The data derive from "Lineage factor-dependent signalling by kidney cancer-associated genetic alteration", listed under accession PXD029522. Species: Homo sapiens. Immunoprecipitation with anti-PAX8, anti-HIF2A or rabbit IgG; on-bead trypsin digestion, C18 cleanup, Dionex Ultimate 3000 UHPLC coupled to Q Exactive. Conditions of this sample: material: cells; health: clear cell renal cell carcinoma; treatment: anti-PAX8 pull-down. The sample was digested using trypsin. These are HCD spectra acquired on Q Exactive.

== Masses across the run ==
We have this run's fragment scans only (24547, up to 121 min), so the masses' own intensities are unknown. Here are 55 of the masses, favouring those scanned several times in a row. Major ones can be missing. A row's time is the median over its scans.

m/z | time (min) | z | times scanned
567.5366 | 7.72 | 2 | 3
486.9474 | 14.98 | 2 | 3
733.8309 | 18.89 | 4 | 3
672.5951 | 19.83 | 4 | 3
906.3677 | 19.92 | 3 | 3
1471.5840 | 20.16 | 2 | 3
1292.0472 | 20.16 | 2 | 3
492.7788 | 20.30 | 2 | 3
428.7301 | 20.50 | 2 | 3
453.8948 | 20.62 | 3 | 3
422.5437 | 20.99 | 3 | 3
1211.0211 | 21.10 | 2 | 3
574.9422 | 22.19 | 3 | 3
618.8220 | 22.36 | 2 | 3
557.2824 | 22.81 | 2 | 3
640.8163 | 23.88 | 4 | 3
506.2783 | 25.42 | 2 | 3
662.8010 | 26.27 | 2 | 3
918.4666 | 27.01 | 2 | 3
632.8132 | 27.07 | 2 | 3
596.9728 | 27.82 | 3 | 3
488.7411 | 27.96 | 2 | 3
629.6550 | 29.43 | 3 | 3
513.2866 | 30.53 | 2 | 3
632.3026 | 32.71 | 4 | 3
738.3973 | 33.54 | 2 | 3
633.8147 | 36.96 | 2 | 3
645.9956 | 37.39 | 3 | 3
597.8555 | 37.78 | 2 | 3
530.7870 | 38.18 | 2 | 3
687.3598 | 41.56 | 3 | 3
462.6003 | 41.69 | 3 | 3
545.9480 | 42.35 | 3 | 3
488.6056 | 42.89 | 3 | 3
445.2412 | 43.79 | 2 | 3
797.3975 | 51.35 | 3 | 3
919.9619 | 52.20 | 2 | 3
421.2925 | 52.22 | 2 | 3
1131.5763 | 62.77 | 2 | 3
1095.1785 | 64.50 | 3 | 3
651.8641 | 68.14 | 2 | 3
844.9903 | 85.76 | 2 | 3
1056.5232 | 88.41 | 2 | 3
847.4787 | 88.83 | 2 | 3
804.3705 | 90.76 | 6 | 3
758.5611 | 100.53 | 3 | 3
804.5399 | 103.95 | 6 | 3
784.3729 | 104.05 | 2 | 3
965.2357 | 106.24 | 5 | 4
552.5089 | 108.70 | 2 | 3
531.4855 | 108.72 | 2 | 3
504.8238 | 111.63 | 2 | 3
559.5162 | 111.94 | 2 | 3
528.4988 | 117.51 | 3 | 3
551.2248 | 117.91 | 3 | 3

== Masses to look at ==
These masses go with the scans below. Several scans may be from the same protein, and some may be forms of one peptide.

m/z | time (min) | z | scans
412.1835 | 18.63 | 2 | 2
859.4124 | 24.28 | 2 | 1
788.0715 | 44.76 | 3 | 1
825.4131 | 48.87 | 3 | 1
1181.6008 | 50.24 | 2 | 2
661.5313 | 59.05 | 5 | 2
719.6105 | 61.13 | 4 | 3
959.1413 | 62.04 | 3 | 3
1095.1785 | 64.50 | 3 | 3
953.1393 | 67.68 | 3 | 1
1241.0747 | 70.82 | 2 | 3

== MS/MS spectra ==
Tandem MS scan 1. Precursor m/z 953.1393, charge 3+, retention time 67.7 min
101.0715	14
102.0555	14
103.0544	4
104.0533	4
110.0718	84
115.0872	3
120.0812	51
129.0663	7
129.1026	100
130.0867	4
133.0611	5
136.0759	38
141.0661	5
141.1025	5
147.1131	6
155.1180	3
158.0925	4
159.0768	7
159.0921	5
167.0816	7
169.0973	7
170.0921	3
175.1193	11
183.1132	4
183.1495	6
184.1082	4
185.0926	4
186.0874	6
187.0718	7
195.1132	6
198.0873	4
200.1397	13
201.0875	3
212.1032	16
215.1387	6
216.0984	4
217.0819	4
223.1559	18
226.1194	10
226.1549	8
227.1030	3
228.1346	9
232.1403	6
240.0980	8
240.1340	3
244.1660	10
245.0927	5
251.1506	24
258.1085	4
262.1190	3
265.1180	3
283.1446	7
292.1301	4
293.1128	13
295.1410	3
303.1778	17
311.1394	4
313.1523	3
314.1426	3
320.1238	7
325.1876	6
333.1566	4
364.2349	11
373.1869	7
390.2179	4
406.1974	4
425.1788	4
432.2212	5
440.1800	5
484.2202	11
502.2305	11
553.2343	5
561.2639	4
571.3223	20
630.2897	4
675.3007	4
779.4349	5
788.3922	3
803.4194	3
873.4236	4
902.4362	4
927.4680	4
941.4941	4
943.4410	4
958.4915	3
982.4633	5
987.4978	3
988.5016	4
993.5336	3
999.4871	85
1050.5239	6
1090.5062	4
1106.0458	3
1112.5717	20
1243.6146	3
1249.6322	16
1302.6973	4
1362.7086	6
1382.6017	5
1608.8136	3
Plausible peptides: no peptide assigned

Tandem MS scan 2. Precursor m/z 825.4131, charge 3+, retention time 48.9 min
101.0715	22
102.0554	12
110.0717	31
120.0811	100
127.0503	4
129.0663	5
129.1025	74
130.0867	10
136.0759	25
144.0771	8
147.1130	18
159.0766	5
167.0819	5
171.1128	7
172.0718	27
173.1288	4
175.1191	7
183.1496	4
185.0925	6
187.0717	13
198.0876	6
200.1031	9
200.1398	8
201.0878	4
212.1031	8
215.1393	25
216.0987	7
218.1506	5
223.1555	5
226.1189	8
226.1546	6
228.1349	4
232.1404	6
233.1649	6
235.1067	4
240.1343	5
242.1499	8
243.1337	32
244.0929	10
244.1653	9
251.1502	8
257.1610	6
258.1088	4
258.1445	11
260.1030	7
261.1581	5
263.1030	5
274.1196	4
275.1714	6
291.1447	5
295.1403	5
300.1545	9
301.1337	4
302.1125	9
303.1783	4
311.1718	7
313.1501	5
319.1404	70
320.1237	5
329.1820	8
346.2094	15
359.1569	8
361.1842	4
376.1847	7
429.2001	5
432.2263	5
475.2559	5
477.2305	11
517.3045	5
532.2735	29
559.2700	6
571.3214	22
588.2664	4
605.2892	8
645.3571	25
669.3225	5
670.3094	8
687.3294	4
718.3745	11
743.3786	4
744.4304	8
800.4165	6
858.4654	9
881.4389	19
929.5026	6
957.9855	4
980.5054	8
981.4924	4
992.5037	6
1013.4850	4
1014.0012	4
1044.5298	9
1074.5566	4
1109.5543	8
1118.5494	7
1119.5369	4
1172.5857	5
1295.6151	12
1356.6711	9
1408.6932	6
Plausible peptides:
1) NGFIQSLKDDPSQS(fo)ANVLGEAQK [90%]
Source protein: Immunoglobulin G-binding protein A (spa, P38507, Staphylococcus aureus), a common contaminant
Peak labels:
  147.11 y1
  275.17 y2
  346.21 y3
  475.26 y4
  532.27 y5
  645.36 y6
  744.43 y7
  858.47 y8
  929.50 y9
  1044.53 y10
  1172.59 y11
  1356.67 y13
  957.99 y18 2+
  172.07 b2
  319.14 b3
  432.23 b4
  1118.55 b10
  129.10 y1-H2O
  130.09 y1-NH3
  257.16 y2-H2O
  258.14 y2-NH3
  329.18 y3-NH3
  1013.49 y19-NH3 2+
  301.13 b3-H2O
  302.11 b3-NH3
  743.38 b7-NH3
  144.08 a2
  291.14 a3
  258.11 int GEA
  295.14 int PSQ-H2O
  300.15 int LGE
  313.15 int PSQ
  359.16 int KDD
  101.07 Q immonium
  102.06 E immonium
  120.08 F immonium

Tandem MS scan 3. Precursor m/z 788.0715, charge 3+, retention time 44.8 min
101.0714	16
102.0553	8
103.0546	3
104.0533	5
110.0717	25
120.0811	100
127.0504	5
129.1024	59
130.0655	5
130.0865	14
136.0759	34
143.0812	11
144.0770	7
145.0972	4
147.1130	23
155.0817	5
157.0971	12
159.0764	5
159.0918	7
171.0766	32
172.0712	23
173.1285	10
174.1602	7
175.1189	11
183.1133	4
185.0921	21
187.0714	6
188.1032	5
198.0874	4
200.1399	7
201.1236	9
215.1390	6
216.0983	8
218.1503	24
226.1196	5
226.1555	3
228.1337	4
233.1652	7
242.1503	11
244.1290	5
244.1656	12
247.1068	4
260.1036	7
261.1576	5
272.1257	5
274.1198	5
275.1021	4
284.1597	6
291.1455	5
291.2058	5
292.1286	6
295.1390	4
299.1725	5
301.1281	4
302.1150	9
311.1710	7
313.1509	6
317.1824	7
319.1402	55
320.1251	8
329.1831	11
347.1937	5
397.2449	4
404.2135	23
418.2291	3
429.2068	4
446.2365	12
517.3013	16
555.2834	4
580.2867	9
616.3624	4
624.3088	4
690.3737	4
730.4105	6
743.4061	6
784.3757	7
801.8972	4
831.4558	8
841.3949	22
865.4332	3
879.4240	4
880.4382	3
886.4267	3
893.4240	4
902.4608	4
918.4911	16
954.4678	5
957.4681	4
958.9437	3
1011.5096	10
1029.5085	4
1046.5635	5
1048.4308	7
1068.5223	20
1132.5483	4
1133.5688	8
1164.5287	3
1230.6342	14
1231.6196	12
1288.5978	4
Plausible peptides: no confident match

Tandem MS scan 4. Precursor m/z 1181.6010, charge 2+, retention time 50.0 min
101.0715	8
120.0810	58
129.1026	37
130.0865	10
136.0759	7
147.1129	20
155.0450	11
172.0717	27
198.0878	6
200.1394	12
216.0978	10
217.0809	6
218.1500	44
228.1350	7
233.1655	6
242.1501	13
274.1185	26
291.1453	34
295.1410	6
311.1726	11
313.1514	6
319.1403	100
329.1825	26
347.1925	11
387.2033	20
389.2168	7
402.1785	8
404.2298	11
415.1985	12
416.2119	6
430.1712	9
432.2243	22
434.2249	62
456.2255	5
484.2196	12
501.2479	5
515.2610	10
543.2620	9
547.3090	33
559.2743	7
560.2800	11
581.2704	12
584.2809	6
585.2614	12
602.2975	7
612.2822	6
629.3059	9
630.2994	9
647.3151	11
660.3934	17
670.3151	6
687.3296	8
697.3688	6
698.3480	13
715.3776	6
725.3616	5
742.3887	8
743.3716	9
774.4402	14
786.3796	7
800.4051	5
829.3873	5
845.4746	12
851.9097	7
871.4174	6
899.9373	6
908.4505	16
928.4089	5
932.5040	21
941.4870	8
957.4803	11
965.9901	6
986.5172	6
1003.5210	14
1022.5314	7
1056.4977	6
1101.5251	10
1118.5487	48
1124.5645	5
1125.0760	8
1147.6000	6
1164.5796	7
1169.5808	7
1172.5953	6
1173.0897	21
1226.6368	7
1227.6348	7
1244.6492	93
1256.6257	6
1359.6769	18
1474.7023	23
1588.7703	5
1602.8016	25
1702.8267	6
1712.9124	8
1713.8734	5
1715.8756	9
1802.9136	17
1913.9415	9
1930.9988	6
Plausible peptides: unassigned

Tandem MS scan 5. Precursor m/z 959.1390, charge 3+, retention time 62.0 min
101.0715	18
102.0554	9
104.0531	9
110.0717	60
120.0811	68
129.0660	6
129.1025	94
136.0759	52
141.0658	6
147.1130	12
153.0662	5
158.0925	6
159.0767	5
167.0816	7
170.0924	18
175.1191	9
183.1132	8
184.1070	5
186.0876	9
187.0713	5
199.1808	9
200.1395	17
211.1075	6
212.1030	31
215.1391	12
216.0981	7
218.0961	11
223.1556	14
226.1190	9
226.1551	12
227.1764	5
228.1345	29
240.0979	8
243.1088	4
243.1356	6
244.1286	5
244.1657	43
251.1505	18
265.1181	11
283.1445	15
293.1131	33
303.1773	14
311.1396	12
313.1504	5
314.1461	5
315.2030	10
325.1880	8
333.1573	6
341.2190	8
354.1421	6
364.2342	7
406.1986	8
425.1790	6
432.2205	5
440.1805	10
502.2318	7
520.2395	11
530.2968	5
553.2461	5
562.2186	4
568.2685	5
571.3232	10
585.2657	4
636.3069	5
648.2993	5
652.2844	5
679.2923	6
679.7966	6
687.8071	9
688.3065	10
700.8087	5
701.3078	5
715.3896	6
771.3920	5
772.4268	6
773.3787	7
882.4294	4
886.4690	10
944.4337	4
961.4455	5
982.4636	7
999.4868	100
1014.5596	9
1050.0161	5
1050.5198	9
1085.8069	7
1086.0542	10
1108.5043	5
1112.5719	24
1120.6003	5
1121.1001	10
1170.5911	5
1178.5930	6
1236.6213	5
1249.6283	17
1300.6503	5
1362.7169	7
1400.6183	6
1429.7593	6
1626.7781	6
Plausible peptides:
1) FN(deam)KEQQNAFYEILHLPNLNEEQR [95%]
Source protein: Immunoglobulin G-binding protein A (spa, P38507, Staphylococcus aureus), a common contaminant
Peak labels:
  175.12 y1
  303.18 y2
  432.22 y3
  999.49 y8
  1112.57 y9
  1249.63 y10
  1362.72 y11
  1050.52 y17 2+
  1178.59 y19 2+
  520.24 b4
  648.30 b5
  961.45 b8
  1108.50 b9
  1400.62 b11
  700.81 b11 2+
  1626.78 b13
  882.43 b14 2+
  158.09 y1-NH3
  982.46 y8-NH3
  502.23 b4-H2O
  314.15 int QNA
  325.19 int LPN
  333.16 int NAF
  364.23 int ILH
  406.20 int YEI
  440.18 int FYE
  101.07 Q immonium
  102.06 E immonium
  110.07 H immonium
  120.08 F immonium
  136.08 Y immonium
  701.31 b11 2+ 13C

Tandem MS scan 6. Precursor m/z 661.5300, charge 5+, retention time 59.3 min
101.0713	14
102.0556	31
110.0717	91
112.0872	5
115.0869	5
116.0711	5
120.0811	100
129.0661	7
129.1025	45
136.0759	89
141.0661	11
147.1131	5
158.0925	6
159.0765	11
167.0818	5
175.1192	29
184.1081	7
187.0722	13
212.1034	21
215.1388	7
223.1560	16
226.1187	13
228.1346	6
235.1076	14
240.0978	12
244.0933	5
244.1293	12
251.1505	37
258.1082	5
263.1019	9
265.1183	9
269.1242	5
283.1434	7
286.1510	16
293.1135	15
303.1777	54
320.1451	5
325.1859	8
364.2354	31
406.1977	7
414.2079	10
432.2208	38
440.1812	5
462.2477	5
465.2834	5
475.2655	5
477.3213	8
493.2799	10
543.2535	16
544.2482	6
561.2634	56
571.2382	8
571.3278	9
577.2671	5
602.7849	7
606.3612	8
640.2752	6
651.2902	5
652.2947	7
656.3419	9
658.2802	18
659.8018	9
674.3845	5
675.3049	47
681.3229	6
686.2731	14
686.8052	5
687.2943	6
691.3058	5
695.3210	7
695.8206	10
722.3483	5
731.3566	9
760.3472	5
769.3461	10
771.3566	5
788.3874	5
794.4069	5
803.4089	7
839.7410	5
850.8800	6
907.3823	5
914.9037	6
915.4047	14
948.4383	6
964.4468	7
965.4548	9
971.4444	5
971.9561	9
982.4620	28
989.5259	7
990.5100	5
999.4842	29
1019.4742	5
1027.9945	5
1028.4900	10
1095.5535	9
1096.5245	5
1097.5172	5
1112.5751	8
Relative to scan 5, the neutral mass is about 428.22 Da heavier. Shared peaks include that scan's y1, y2, y3, y8 and y9. Moved by the same mass, divided by the ion's charge: that scan's b4 to 948.44 (b8 here), b11 2+ to 914.90 (b15 2+ here), b14 2+ to 1096.52 (b18 2+ here).
Plausible peptides:
1) ADN(deam)KFNKEQQNAFYEILHLPNLNEEQR [65%]
2) ADNKFN(deam)KEQQNAFYEILHLPNLNEEQR [30%]
The doubt is over which residue is modified.
Source protein: Immunoglobulin G-binding protein A (spa, P38507, Staphylococcus aureus), a common contaminant
Peak labels (first sequence):
  175.12 y1
  303.18 y2
  432.22 y3
  561.26 y4
  675.30 y5
  788.39 y6
  999.48 y8
  1112.58 y9
  187.07 b2
  577.27 b5
  691.31 b6
  948.44 b8
  602.78 b10 2+
  659.80 b11 2+
  695.32 b12 2+
  914.90 b15 2+
  971.44 b16 2+
  1027.99 b17 2+
  1096.52 b18 2+
  731.36 b18 3+
  158.09 y1-NH3
  286.15 y2-NH3
  414.21 y3-H2O
  543.25 y4-H2O
  658.28 y5-NH3
  771.36 y6-NH3
  982.46 y8-NH3
  1095.55 y9-NH3
  794.41 y13-NH3 2+
  651.29 b11-NH3 2+
  686.81 b12-NH3 2+
  760.35 b13-NH3 2+
  1019.47 b17-NH3 2+
  159.08 a2
  184.11 int PN-CO
  212.10 int PN
  223.16 int LH-CO
  228.13 int NL
  240.10 int EQ-H2O
  244.09 int NE
  244.13 int N(deam)K
  251.15 int LH
  258.11 int EQ
  265.12 int YE-CO
  293.11 int YE
  325.19 int LPN
  364.24 int ILH
  406.20 int YEI
  440.18 int FYE
  462.25 int HLPN
  477.32 int ILHL
  493.28 int EILH
  101.07 Q immonium
  102.06 E immonium
  110.07 H immonium
  112.09 R-NH3 immonium
  120.08 F immonium
  136.08 Y immonium
  695.82 b12 2+ 13C
  915.40 b15 2+ 13C
  1028.49 b17 2+ 13C

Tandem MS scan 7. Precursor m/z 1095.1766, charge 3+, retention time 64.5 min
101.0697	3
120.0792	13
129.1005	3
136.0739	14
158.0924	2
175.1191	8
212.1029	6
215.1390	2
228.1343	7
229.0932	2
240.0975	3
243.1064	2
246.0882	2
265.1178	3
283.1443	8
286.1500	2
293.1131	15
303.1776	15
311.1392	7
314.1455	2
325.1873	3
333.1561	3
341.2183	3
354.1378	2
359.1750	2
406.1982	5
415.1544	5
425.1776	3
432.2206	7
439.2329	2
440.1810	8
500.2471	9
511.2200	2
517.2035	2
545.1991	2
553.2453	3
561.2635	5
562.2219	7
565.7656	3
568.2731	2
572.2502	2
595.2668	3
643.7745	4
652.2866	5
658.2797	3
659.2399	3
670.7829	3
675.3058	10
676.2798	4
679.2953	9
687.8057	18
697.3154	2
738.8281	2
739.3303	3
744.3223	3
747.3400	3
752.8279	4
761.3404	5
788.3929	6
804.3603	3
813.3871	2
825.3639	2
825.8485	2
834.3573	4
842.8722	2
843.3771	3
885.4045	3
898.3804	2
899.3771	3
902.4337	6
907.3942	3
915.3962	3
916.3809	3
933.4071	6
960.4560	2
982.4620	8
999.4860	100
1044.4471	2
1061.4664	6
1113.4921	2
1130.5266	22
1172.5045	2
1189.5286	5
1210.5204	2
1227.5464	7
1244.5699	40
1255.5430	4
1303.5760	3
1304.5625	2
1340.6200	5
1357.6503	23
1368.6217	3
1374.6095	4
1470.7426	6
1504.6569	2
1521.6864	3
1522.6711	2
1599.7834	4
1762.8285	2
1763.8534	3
Plausible peptides:
1) ADNNFNKEQQNAFYEILNMPNLNEEQR [99%]
Source protein: Immunoglobulin G-binding protein A (spa, P38507, Staphylococcus aureus), a common contaminant
Peak labels:
  175.12 y1
  303.18 y2
  432.22 y3
  561.26 y4
  675.31 y5
  788.39 y6
  902.43 y7
  999.49 y8
  500.25 y8 2+
  1130.53 y9
  565.77 y9 2+
  1244.57 y10
  1357.65 y11
  1470.74 y12
  1599.78 y13
  415.15 b4
  562.22 b5
  804.36 b7
  933.41 b8
  1061.47 b9
  1189.53 b10
  595.27 b10 2+
  1303.58 b11
  652.29 b11 2+
  1374.61 b12
  687.81 b12 2+
  1521.69 b13
  761.34 b13 2+
  842.87 b14 2+
  907.39 b15 2+
  158.09 y1-NH3
  286.15 y2-NH3
  658.28 y5-NH3
  885.40 y7-NH3
  982.46 y8-NH3
  1113.49 y9-NH3
  1227.55 y10-NH3
  1340.62 y11-NH3
  545.20 b5-NH3
  659.24 b6-NH3
  915.40 b8-H2O
  916.38 b8-NH3
  1044.45 b9-NH3
  1172.50 b10-NH3
  643.77 b11-NH3 2+
  679.30 b12-NH3 2+
  1504.66 b13-NH3
  752.83 b13-NH3 2+
  834.36 b14-NH3 2+
  898.38 b15-H2O 2+
  212.10 int PN
  228.13 int LN
  229.09 int NN
  265.12 int YE-CO
  283.14 int FY-CO
  293.11 int YE
  311.14 int FY
  314.15 int QNA
  325.19 int PNL
  333.16 int NAF
  341.22 int ILN
  359.18 int LNM
  406.20 int YEI
  439.23 int PNLN
  440.18 int FYE
  511.22 int AFYE
  568.27 int PNLNE
  697.32 int PNLNEE
  101.07 Q immonium
  120.08 F immonium
  136.07 Y immonium
  843.38 b14 2+ 13C

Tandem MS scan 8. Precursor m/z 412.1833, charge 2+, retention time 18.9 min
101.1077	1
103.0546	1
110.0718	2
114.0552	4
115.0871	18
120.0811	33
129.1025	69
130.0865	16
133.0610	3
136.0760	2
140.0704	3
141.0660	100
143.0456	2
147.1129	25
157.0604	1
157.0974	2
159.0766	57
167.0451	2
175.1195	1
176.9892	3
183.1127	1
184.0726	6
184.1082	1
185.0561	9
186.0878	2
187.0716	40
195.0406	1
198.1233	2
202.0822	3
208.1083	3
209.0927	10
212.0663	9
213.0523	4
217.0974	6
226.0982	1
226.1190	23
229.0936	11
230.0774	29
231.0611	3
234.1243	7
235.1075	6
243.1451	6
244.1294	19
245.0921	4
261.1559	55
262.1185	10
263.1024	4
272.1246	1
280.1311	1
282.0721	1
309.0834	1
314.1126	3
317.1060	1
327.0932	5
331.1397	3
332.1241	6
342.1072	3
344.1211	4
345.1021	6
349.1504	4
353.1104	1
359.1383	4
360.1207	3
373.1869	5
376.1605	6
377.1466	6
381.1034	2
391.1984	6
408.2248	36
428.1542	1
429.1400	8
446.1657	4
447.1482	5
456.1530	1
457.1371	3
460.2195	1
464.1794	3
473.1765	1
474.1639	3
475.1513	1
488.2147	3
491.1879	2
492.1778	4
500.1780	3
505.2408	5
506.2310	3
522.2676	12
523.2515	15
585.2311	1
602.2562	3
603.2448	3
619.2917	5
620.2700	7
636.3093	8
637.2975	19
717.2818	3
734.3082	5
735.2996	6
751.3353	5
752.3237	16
Plausible peptides:
1) ADNN(deam)FNK [65%]
2) ADN(deam)NFNK [35%]
The doubt is over which residue is modified.
Source protein: Immunoglobulin G-binding protein A (spa, P38507, Staphylococcus aureus), a common contaminant
Peak labels (first sequence):
  147.11 y1
  261.16 y2
  408.22 y3
  523.25 y4
  637.30 y5
  752.32 y6
  187.07 b2
  129.10 y1-H2O
  130.09 y1-NH3
  243.15 y2-H2O
  244.13 y2-NH3
  391.20 y3-NH3
  505.24 y4-H2O
  620.27 y5-NH3
  734.31 y6-H2O
  735.30 y6-NH3
  159.08 a2
  202.08 int DN-CO
  230.08 int DN
  234.12 int FN-CO
  235.11 int N(deam)F-CO
  262.12 int FN
  263.10 int N(deam)F
  345.10 int DNN(deam)
  377.15 int NN(deam)F
  491.19 int NN(deam)FN
  101.11 K immonium
  120.08 F immonium

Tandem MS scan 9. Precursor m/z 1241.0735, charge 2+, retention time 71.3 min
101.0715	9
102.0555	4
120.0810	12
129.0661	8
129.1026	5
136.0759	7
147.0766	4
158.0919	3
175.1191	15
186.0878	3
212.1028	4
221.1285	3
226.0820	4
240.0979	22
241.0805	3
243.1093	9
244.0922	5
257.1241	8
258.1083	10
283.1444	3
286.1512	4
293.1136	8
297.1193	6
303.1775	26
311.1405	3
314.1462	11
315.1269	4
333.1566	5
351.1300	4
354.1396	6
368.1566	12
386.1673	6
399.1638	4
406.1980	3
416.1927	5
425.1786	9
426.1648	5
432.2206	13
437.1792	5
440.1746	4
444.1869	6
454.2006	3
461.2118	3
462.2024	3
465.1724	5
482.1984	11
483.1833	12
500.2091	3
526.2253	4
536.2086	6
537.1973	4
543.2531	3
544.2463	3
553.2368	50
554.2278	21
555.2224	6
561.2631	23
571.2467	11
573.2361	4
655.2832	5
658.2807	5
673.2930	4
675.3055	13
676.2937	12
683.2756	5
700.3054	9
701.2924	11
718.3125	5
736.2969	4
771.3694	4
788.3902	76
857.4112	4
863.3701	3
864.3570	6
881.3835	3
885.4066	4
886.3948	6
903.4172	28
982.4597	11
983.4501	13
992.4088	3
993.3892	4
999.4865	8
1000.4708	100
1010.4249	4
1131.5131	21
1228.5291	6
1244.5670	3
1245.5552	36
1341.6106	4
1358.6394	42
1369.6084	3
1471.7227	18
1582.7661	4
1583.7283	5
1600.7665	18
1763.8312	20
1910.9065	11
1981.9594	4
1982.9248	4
Against scan 7, the neutral mass is about 802.38 Da lighter. Shared peaks include scan 7's y1, y2, y3, y4, y5 and y6.
Plausible peptides:
1) EQQNAFYEILNMPN(deam)LNEEQR [99%]
Source protein: Immunoglobulin G-binding protein A (spa, P38507, Staphylococcus aureus), a common contaminant
Peak labels:
  175.12 y1
  303.18 y2
  432.22 y3
  561.26 y4
  675.31 y5
  788.39 y6
  903.42 y7
  1000.47 y8
  1131.51 y9
  1245.56 y10
  1358.64 y11
  1471.72 y12
  1600.77 y13
  1763.83 y14
  1910.91 y15
  258.11 b2
  386.17 b3
  500.21 b4
  571.25 b5
  718.31 b6
  881.38 b7
  1010.42 b8
  158.09 y1-NH3
  286.15 y2-NH3
  543.25 y4-H2O
  658.28 y5-NH3
  771.37 y6-NH3
  885.41 y7-H2O
  886.39 y7-NH3
  982.46 y8-H2O
  983.45 y8-NH3
  1228.53 y10-NH3
  1341.61 y11-NH3
  1582.77 y13-H2O
  1583.73 y13-NH3
  240.10 b2-H2O
  241.08 b2-NH3
  368.16 b3-H2O
  482.20 b4-H2O
  483.18 b4-NH3
  553.24 b5-H2O
  700.31 b6-H2O
  701.29 b6-NH3
  863.37 b7-H2O
  864.36 b7-NH3
  992.41 b8-H2O
  993.39 b8-NH3
  102.06 a1
  186.09 int NA
  226.08 int NE-H2O
  243.11 int QN
  244.09 int NE
  257.12 int QQ
  283.14 int FY-CO
  293.11 int YE
  311.14 int FY
  314.15 int QNA
  333.16 int NAF
  406.20 int YEI
  461.21 int QNAF
  101.07 Q immonium
  120.08 F immonium
  136.08 Y immonium

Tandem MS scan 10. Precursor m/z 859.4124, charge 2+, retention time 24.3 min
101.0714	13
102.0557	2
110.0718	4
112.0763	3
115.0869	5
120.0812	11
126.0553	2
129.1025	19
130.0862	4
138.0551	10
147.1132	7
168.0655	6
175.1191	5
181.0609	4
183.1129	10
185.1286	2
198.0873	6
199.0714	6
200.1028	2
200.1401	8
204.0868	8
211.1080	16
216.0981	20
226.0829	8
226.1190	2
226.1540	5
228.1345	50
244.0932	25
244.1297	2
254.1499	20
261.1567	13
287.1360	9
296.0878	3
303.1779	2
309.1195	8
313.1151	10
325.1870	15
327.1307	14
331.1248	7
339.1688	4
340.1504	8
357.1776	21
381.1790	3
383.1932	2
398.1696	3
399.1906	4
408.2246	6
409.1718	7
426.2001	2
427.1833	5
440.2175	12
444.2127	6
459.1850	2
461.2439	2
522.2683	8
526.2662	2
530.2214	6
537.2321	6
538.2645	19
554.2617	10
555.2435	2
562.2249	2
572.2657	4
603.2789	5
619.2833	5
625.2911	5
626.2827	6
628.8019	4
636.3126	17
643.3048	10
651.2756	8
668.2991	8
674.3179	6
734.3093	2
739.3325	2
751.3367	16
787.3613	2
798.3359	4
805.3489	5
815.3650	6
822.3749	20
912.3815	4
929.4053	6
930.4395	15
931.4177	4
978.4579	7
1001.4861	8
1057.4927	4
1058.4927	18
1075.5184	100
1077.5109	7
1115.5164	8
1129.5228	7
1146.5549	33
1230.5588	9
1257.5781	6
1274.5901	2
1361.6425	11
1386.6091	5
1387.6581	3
Plausible peptides:
1) LNESQAPK(fo)ADNNFNK [90%]
Source protein: Immunoglobulin G-binding protein A (spa, P38507, Staphylococcus aureus), a common contaminant
Peak labels:
  147.11 y1
  261.16 y2
  408.22 y3
  522.27 y4
  636.31 y5
  751.34 y6
  822.37 y7
  978.46 y8
  1075.52 y9
  538.26 y9 2+
  1146.55 y10
  1361.64 y12
  228.13 b2
  357.18 b3
  444.21 b4
  572.27 b5
  643.30 b6
  129.10 y1-H2O
  130.09 y1-NH3
  244.13 y2-NH3
  619.28 y5-NH3
  734.31 y6-NH3
  805.35 y7-NH3
  1058.49 y9-NH3
  1129.52 y10-NH3
  1257.58 y11-NH3
  628.80 y11-H2O 2+
  211.11 b2-NH3
  339.17 b3-H2O
  340.15 b3-NH3
  426.20 b4-H2O
  427.18 b4-NH3
  554.26 b5-H2O
  555.24 b5-NH3
  625.29 b6-H2O
  626.28 b6-NH3
  440.22 b8-NH3 2+
  200.14 a2
  198.09 int SQ-H2O
  200.10 int QA
  216.10 int SQ
  226.08 int NE-H2O
  226.15 int PK(fo)-CO
  244.09 int NE
  254.15 int PK(fo)
  287.14 int SQA
  313.12 int NES-H2O
  325.19 int APK(fo)
  331.12 int NES
  459.19 int NESQ
  668.30 int PK(fo)ADNN
  101.07 Q immonium
  102.06 E immonium
  120.08 F immonium

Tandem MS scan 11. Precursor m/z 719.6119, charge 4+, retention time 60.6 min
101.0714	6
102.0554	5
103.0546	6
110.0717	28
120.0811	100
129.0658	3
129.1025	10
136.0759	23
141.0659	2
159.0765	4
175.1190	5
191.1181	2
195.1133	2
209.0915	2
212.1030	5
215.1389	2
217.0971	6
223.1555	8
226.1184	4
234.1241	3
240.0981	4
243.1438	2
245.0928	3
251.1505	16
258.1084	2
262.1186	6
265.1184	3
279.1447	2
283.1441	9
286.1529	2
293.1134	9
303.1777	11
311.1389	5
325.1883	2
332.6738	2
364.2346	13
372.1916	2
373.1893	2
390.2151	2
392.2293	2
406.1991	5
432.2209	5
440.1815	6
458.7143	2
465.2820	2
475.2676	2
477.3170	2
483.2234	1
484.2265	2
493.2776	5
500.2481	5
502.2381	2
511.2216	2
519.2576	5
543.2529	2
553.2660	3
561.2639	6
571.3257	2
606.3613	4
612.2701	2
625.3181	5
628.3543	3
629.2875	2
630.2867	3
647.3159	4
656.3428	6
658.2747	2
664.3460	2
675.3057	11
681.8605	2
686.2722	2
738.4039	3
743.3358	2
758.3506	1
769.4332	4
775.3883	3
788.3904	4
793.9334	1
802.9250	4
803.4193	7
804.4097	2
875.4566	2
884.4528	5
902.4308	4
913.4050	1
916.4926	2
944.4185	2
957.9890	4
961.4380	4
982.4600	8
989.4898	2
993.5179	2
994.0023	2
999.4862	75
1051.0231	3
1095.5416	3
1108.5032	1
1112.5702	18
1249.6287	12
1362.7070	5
The same neutral mass as scan 5, in a different charge state. A modification may sit on another residue here, which would move the fragments between the two sites. Recurring here: scan 5's b9, y1, y2, y3, y8, y9, y10 and y11.
Plausible peptides:
1) FNKEQQN(deam)AFYEILHLPNLNEEQR [85%]
Source protein: Immunoglobulin G-binding protein A (spa, P38507, Staphylococcus aureus), a common contaminant
Peak labels:
  175.12 y1
  303.18 y2
  432.22 y3
  561.26 y4
  675.31 y5
  788.39 y6
  902.43 y7
  999.49 y8
  500.25 y8 2+
  1112.57 y9
  1249.63 y10
  625.32 y10 2+
  1362.71 y11
  681.86 y11 2+
  738.40 y12 2+
  802.93 y13 2+
  884.45 y14 2+
  957.99 y15 2+
  1051.02 y17 2+
  262.12 b2
  390.22 b3
  519.26 b4
  647.32 b5
  961.44 b8
  1108.50 b9
  286.15 y2-NH3
  543.25 y4-H2O
  658.27 y5-NH3
  982.46 y8-NH3
  1095.54 y9-NH3
  875.46 y14-H2O 2+
  245.09 b2-NH3
  373.19 b3-NH3
  630.29 b5-NH3
  758.35 b6-NH3
  944.42 b8-NH3
  234.12 a2
  212.10 int PN
  223.16 int LH-CO
  240.10 int EQ-H2O
  243.14 int NK
  251.15 int LH
  258.11 int EQ
  265.12 int YE-CO
  283.14 int FY-CO
  293.11 int YE
  311.14 int FY
  325.19 int LPN
  364.23 int ILH
  406.20 int YEI
  440.18 int FYE
  477.32 int ILHL
  493.28 int EILH
  511.22 int AFYE
  553.27 int FYEI
  101.07 Q immonium
  102.06 E immonium
  110.07 H immonium
  120.08 F immonium
  136.08 Y immonium

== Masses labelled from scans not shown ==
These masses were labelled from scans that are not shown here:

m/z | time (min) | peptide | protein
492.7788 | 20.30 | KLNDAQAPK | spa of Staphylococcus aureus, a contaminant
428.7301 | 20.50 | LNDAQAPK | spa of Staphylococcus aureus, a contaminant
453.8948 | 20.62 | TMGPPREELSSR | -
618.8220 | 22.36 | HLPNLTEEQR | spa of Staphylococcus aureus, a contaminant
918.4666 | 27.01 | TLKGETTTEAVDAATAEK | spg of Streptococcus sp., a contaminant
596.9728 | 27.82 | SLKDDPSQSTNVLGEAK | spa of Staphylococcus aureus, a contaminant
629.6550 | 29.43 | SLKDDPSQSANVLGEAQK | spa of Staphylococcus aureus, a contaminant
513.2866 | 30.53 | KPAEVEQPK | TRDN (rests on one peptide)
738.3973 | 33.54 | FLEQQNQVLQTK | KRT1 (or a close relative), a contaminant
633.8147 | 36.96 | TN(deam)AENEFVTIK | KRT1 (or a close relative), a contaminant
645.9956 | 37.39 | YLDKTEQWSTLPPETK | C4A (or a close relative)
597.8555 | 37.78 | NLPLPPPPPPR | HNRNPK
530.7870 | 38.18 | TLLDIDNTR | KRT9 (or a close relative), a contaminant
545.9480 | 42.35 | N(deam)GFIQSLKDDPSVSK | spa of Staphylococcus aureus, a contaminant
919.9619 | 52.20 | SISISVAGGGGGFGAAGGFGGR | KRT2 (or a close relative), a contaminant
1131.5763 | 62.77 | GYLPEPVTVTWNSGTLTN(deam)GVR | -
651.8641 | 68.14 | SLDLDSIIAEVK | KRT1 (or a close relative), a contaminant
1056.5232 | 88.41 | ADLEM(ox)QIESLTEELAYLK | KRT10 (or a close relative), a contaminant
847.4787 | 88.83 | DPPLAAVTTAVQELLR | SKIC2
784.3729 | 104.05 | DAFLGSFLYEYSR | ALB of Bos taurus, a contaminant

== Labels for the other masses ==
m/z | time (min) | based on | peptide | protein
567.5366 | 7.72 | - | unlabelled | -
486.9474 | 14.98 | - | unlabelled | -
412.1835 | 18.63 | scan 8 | ADNN(deam)FNK (site uncertain) | spa of Staphylococcus aureus, a contaminant
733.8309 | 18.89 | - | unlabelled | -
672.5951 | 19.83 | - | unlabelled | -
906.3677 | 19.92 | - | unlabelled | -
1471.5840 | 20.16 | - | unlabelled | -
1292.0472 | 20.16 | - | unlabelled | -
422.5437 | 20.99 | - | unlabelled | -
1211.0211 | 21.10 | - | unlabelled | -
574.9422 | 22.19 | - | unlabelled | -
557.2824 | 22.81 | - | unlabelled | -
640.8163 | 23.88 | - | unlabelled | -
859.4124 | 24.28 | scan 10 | LNESQAPK(fo)ADNNFNK | spa of Staphylococcus aureus, a contaminant
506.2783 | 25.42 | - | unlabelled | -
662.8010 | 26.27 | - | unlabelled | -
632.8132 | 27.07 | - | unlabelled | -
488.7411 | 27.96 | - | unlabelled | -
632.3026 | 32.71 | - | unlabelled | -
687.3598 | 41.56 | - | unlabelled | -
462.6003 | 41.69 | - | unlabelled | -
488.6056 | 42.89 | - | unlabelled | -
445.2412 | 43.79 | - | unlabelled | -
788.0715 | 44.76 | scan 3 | unlabelled | -
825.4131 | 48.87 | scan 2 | NGFIQSLKDDPSQS(fo)ANVLGEAQK | spa of Staphylococcus aureus, a contaminant
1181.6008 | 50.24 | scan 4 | unlabelled | -
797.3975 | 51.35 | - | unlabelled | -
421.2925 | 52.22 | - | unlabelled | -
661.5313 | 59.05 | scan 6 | ADN(deam)KFNKEQQNAFYEILHLPNLNEEQR (site uncertain) | spa of Staphylococcus aureus, a contaminant
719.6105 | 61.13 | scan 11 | FNKEQQN(deam)AFYEILHLPNLNEEQR | spa of Staphylococcus aureus, a contaminant
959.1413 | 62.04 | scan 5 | FN(deam)KEQQNAFYEILHLPNLNEEQR | spa of Staphylococcus aureus, a contaminant
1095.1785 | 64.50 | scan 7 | ADNNFNKEQQNAFYEILNMPNLNEEQR | spa of Staphylococcus aureus, a contaminant
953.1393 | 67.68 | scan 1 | unlabelled | -
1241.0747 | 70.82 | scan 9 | EQQNAFYEILNMPN(deam)LNEEQR | spa of Staphylococcus aureus, a contaminant
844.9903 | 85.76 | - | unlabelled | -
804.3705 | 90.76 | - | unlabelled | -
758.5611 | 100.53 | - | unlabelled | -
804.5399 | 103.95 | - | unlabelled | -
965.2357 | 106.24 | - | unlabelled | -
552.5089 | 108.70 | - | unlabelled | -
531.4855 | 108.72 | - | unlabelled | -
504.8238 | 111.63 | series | likely an ethoxylated polymer, in a series with steps of C2H4O | -
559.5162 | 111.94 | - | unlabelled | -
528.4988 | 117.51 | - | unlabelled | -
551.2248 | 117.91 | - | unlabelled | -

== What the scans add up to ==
- Scans 2, 5, 6, 7, 8, 9, 10 and 11: 7 peptides of Immunoglobulin G-binding protein A (spa, P38507, Staphylococcus aureus), a common contaminant. These scans cover residues 62-84, 146-180 and 212-238 of its 508 residues.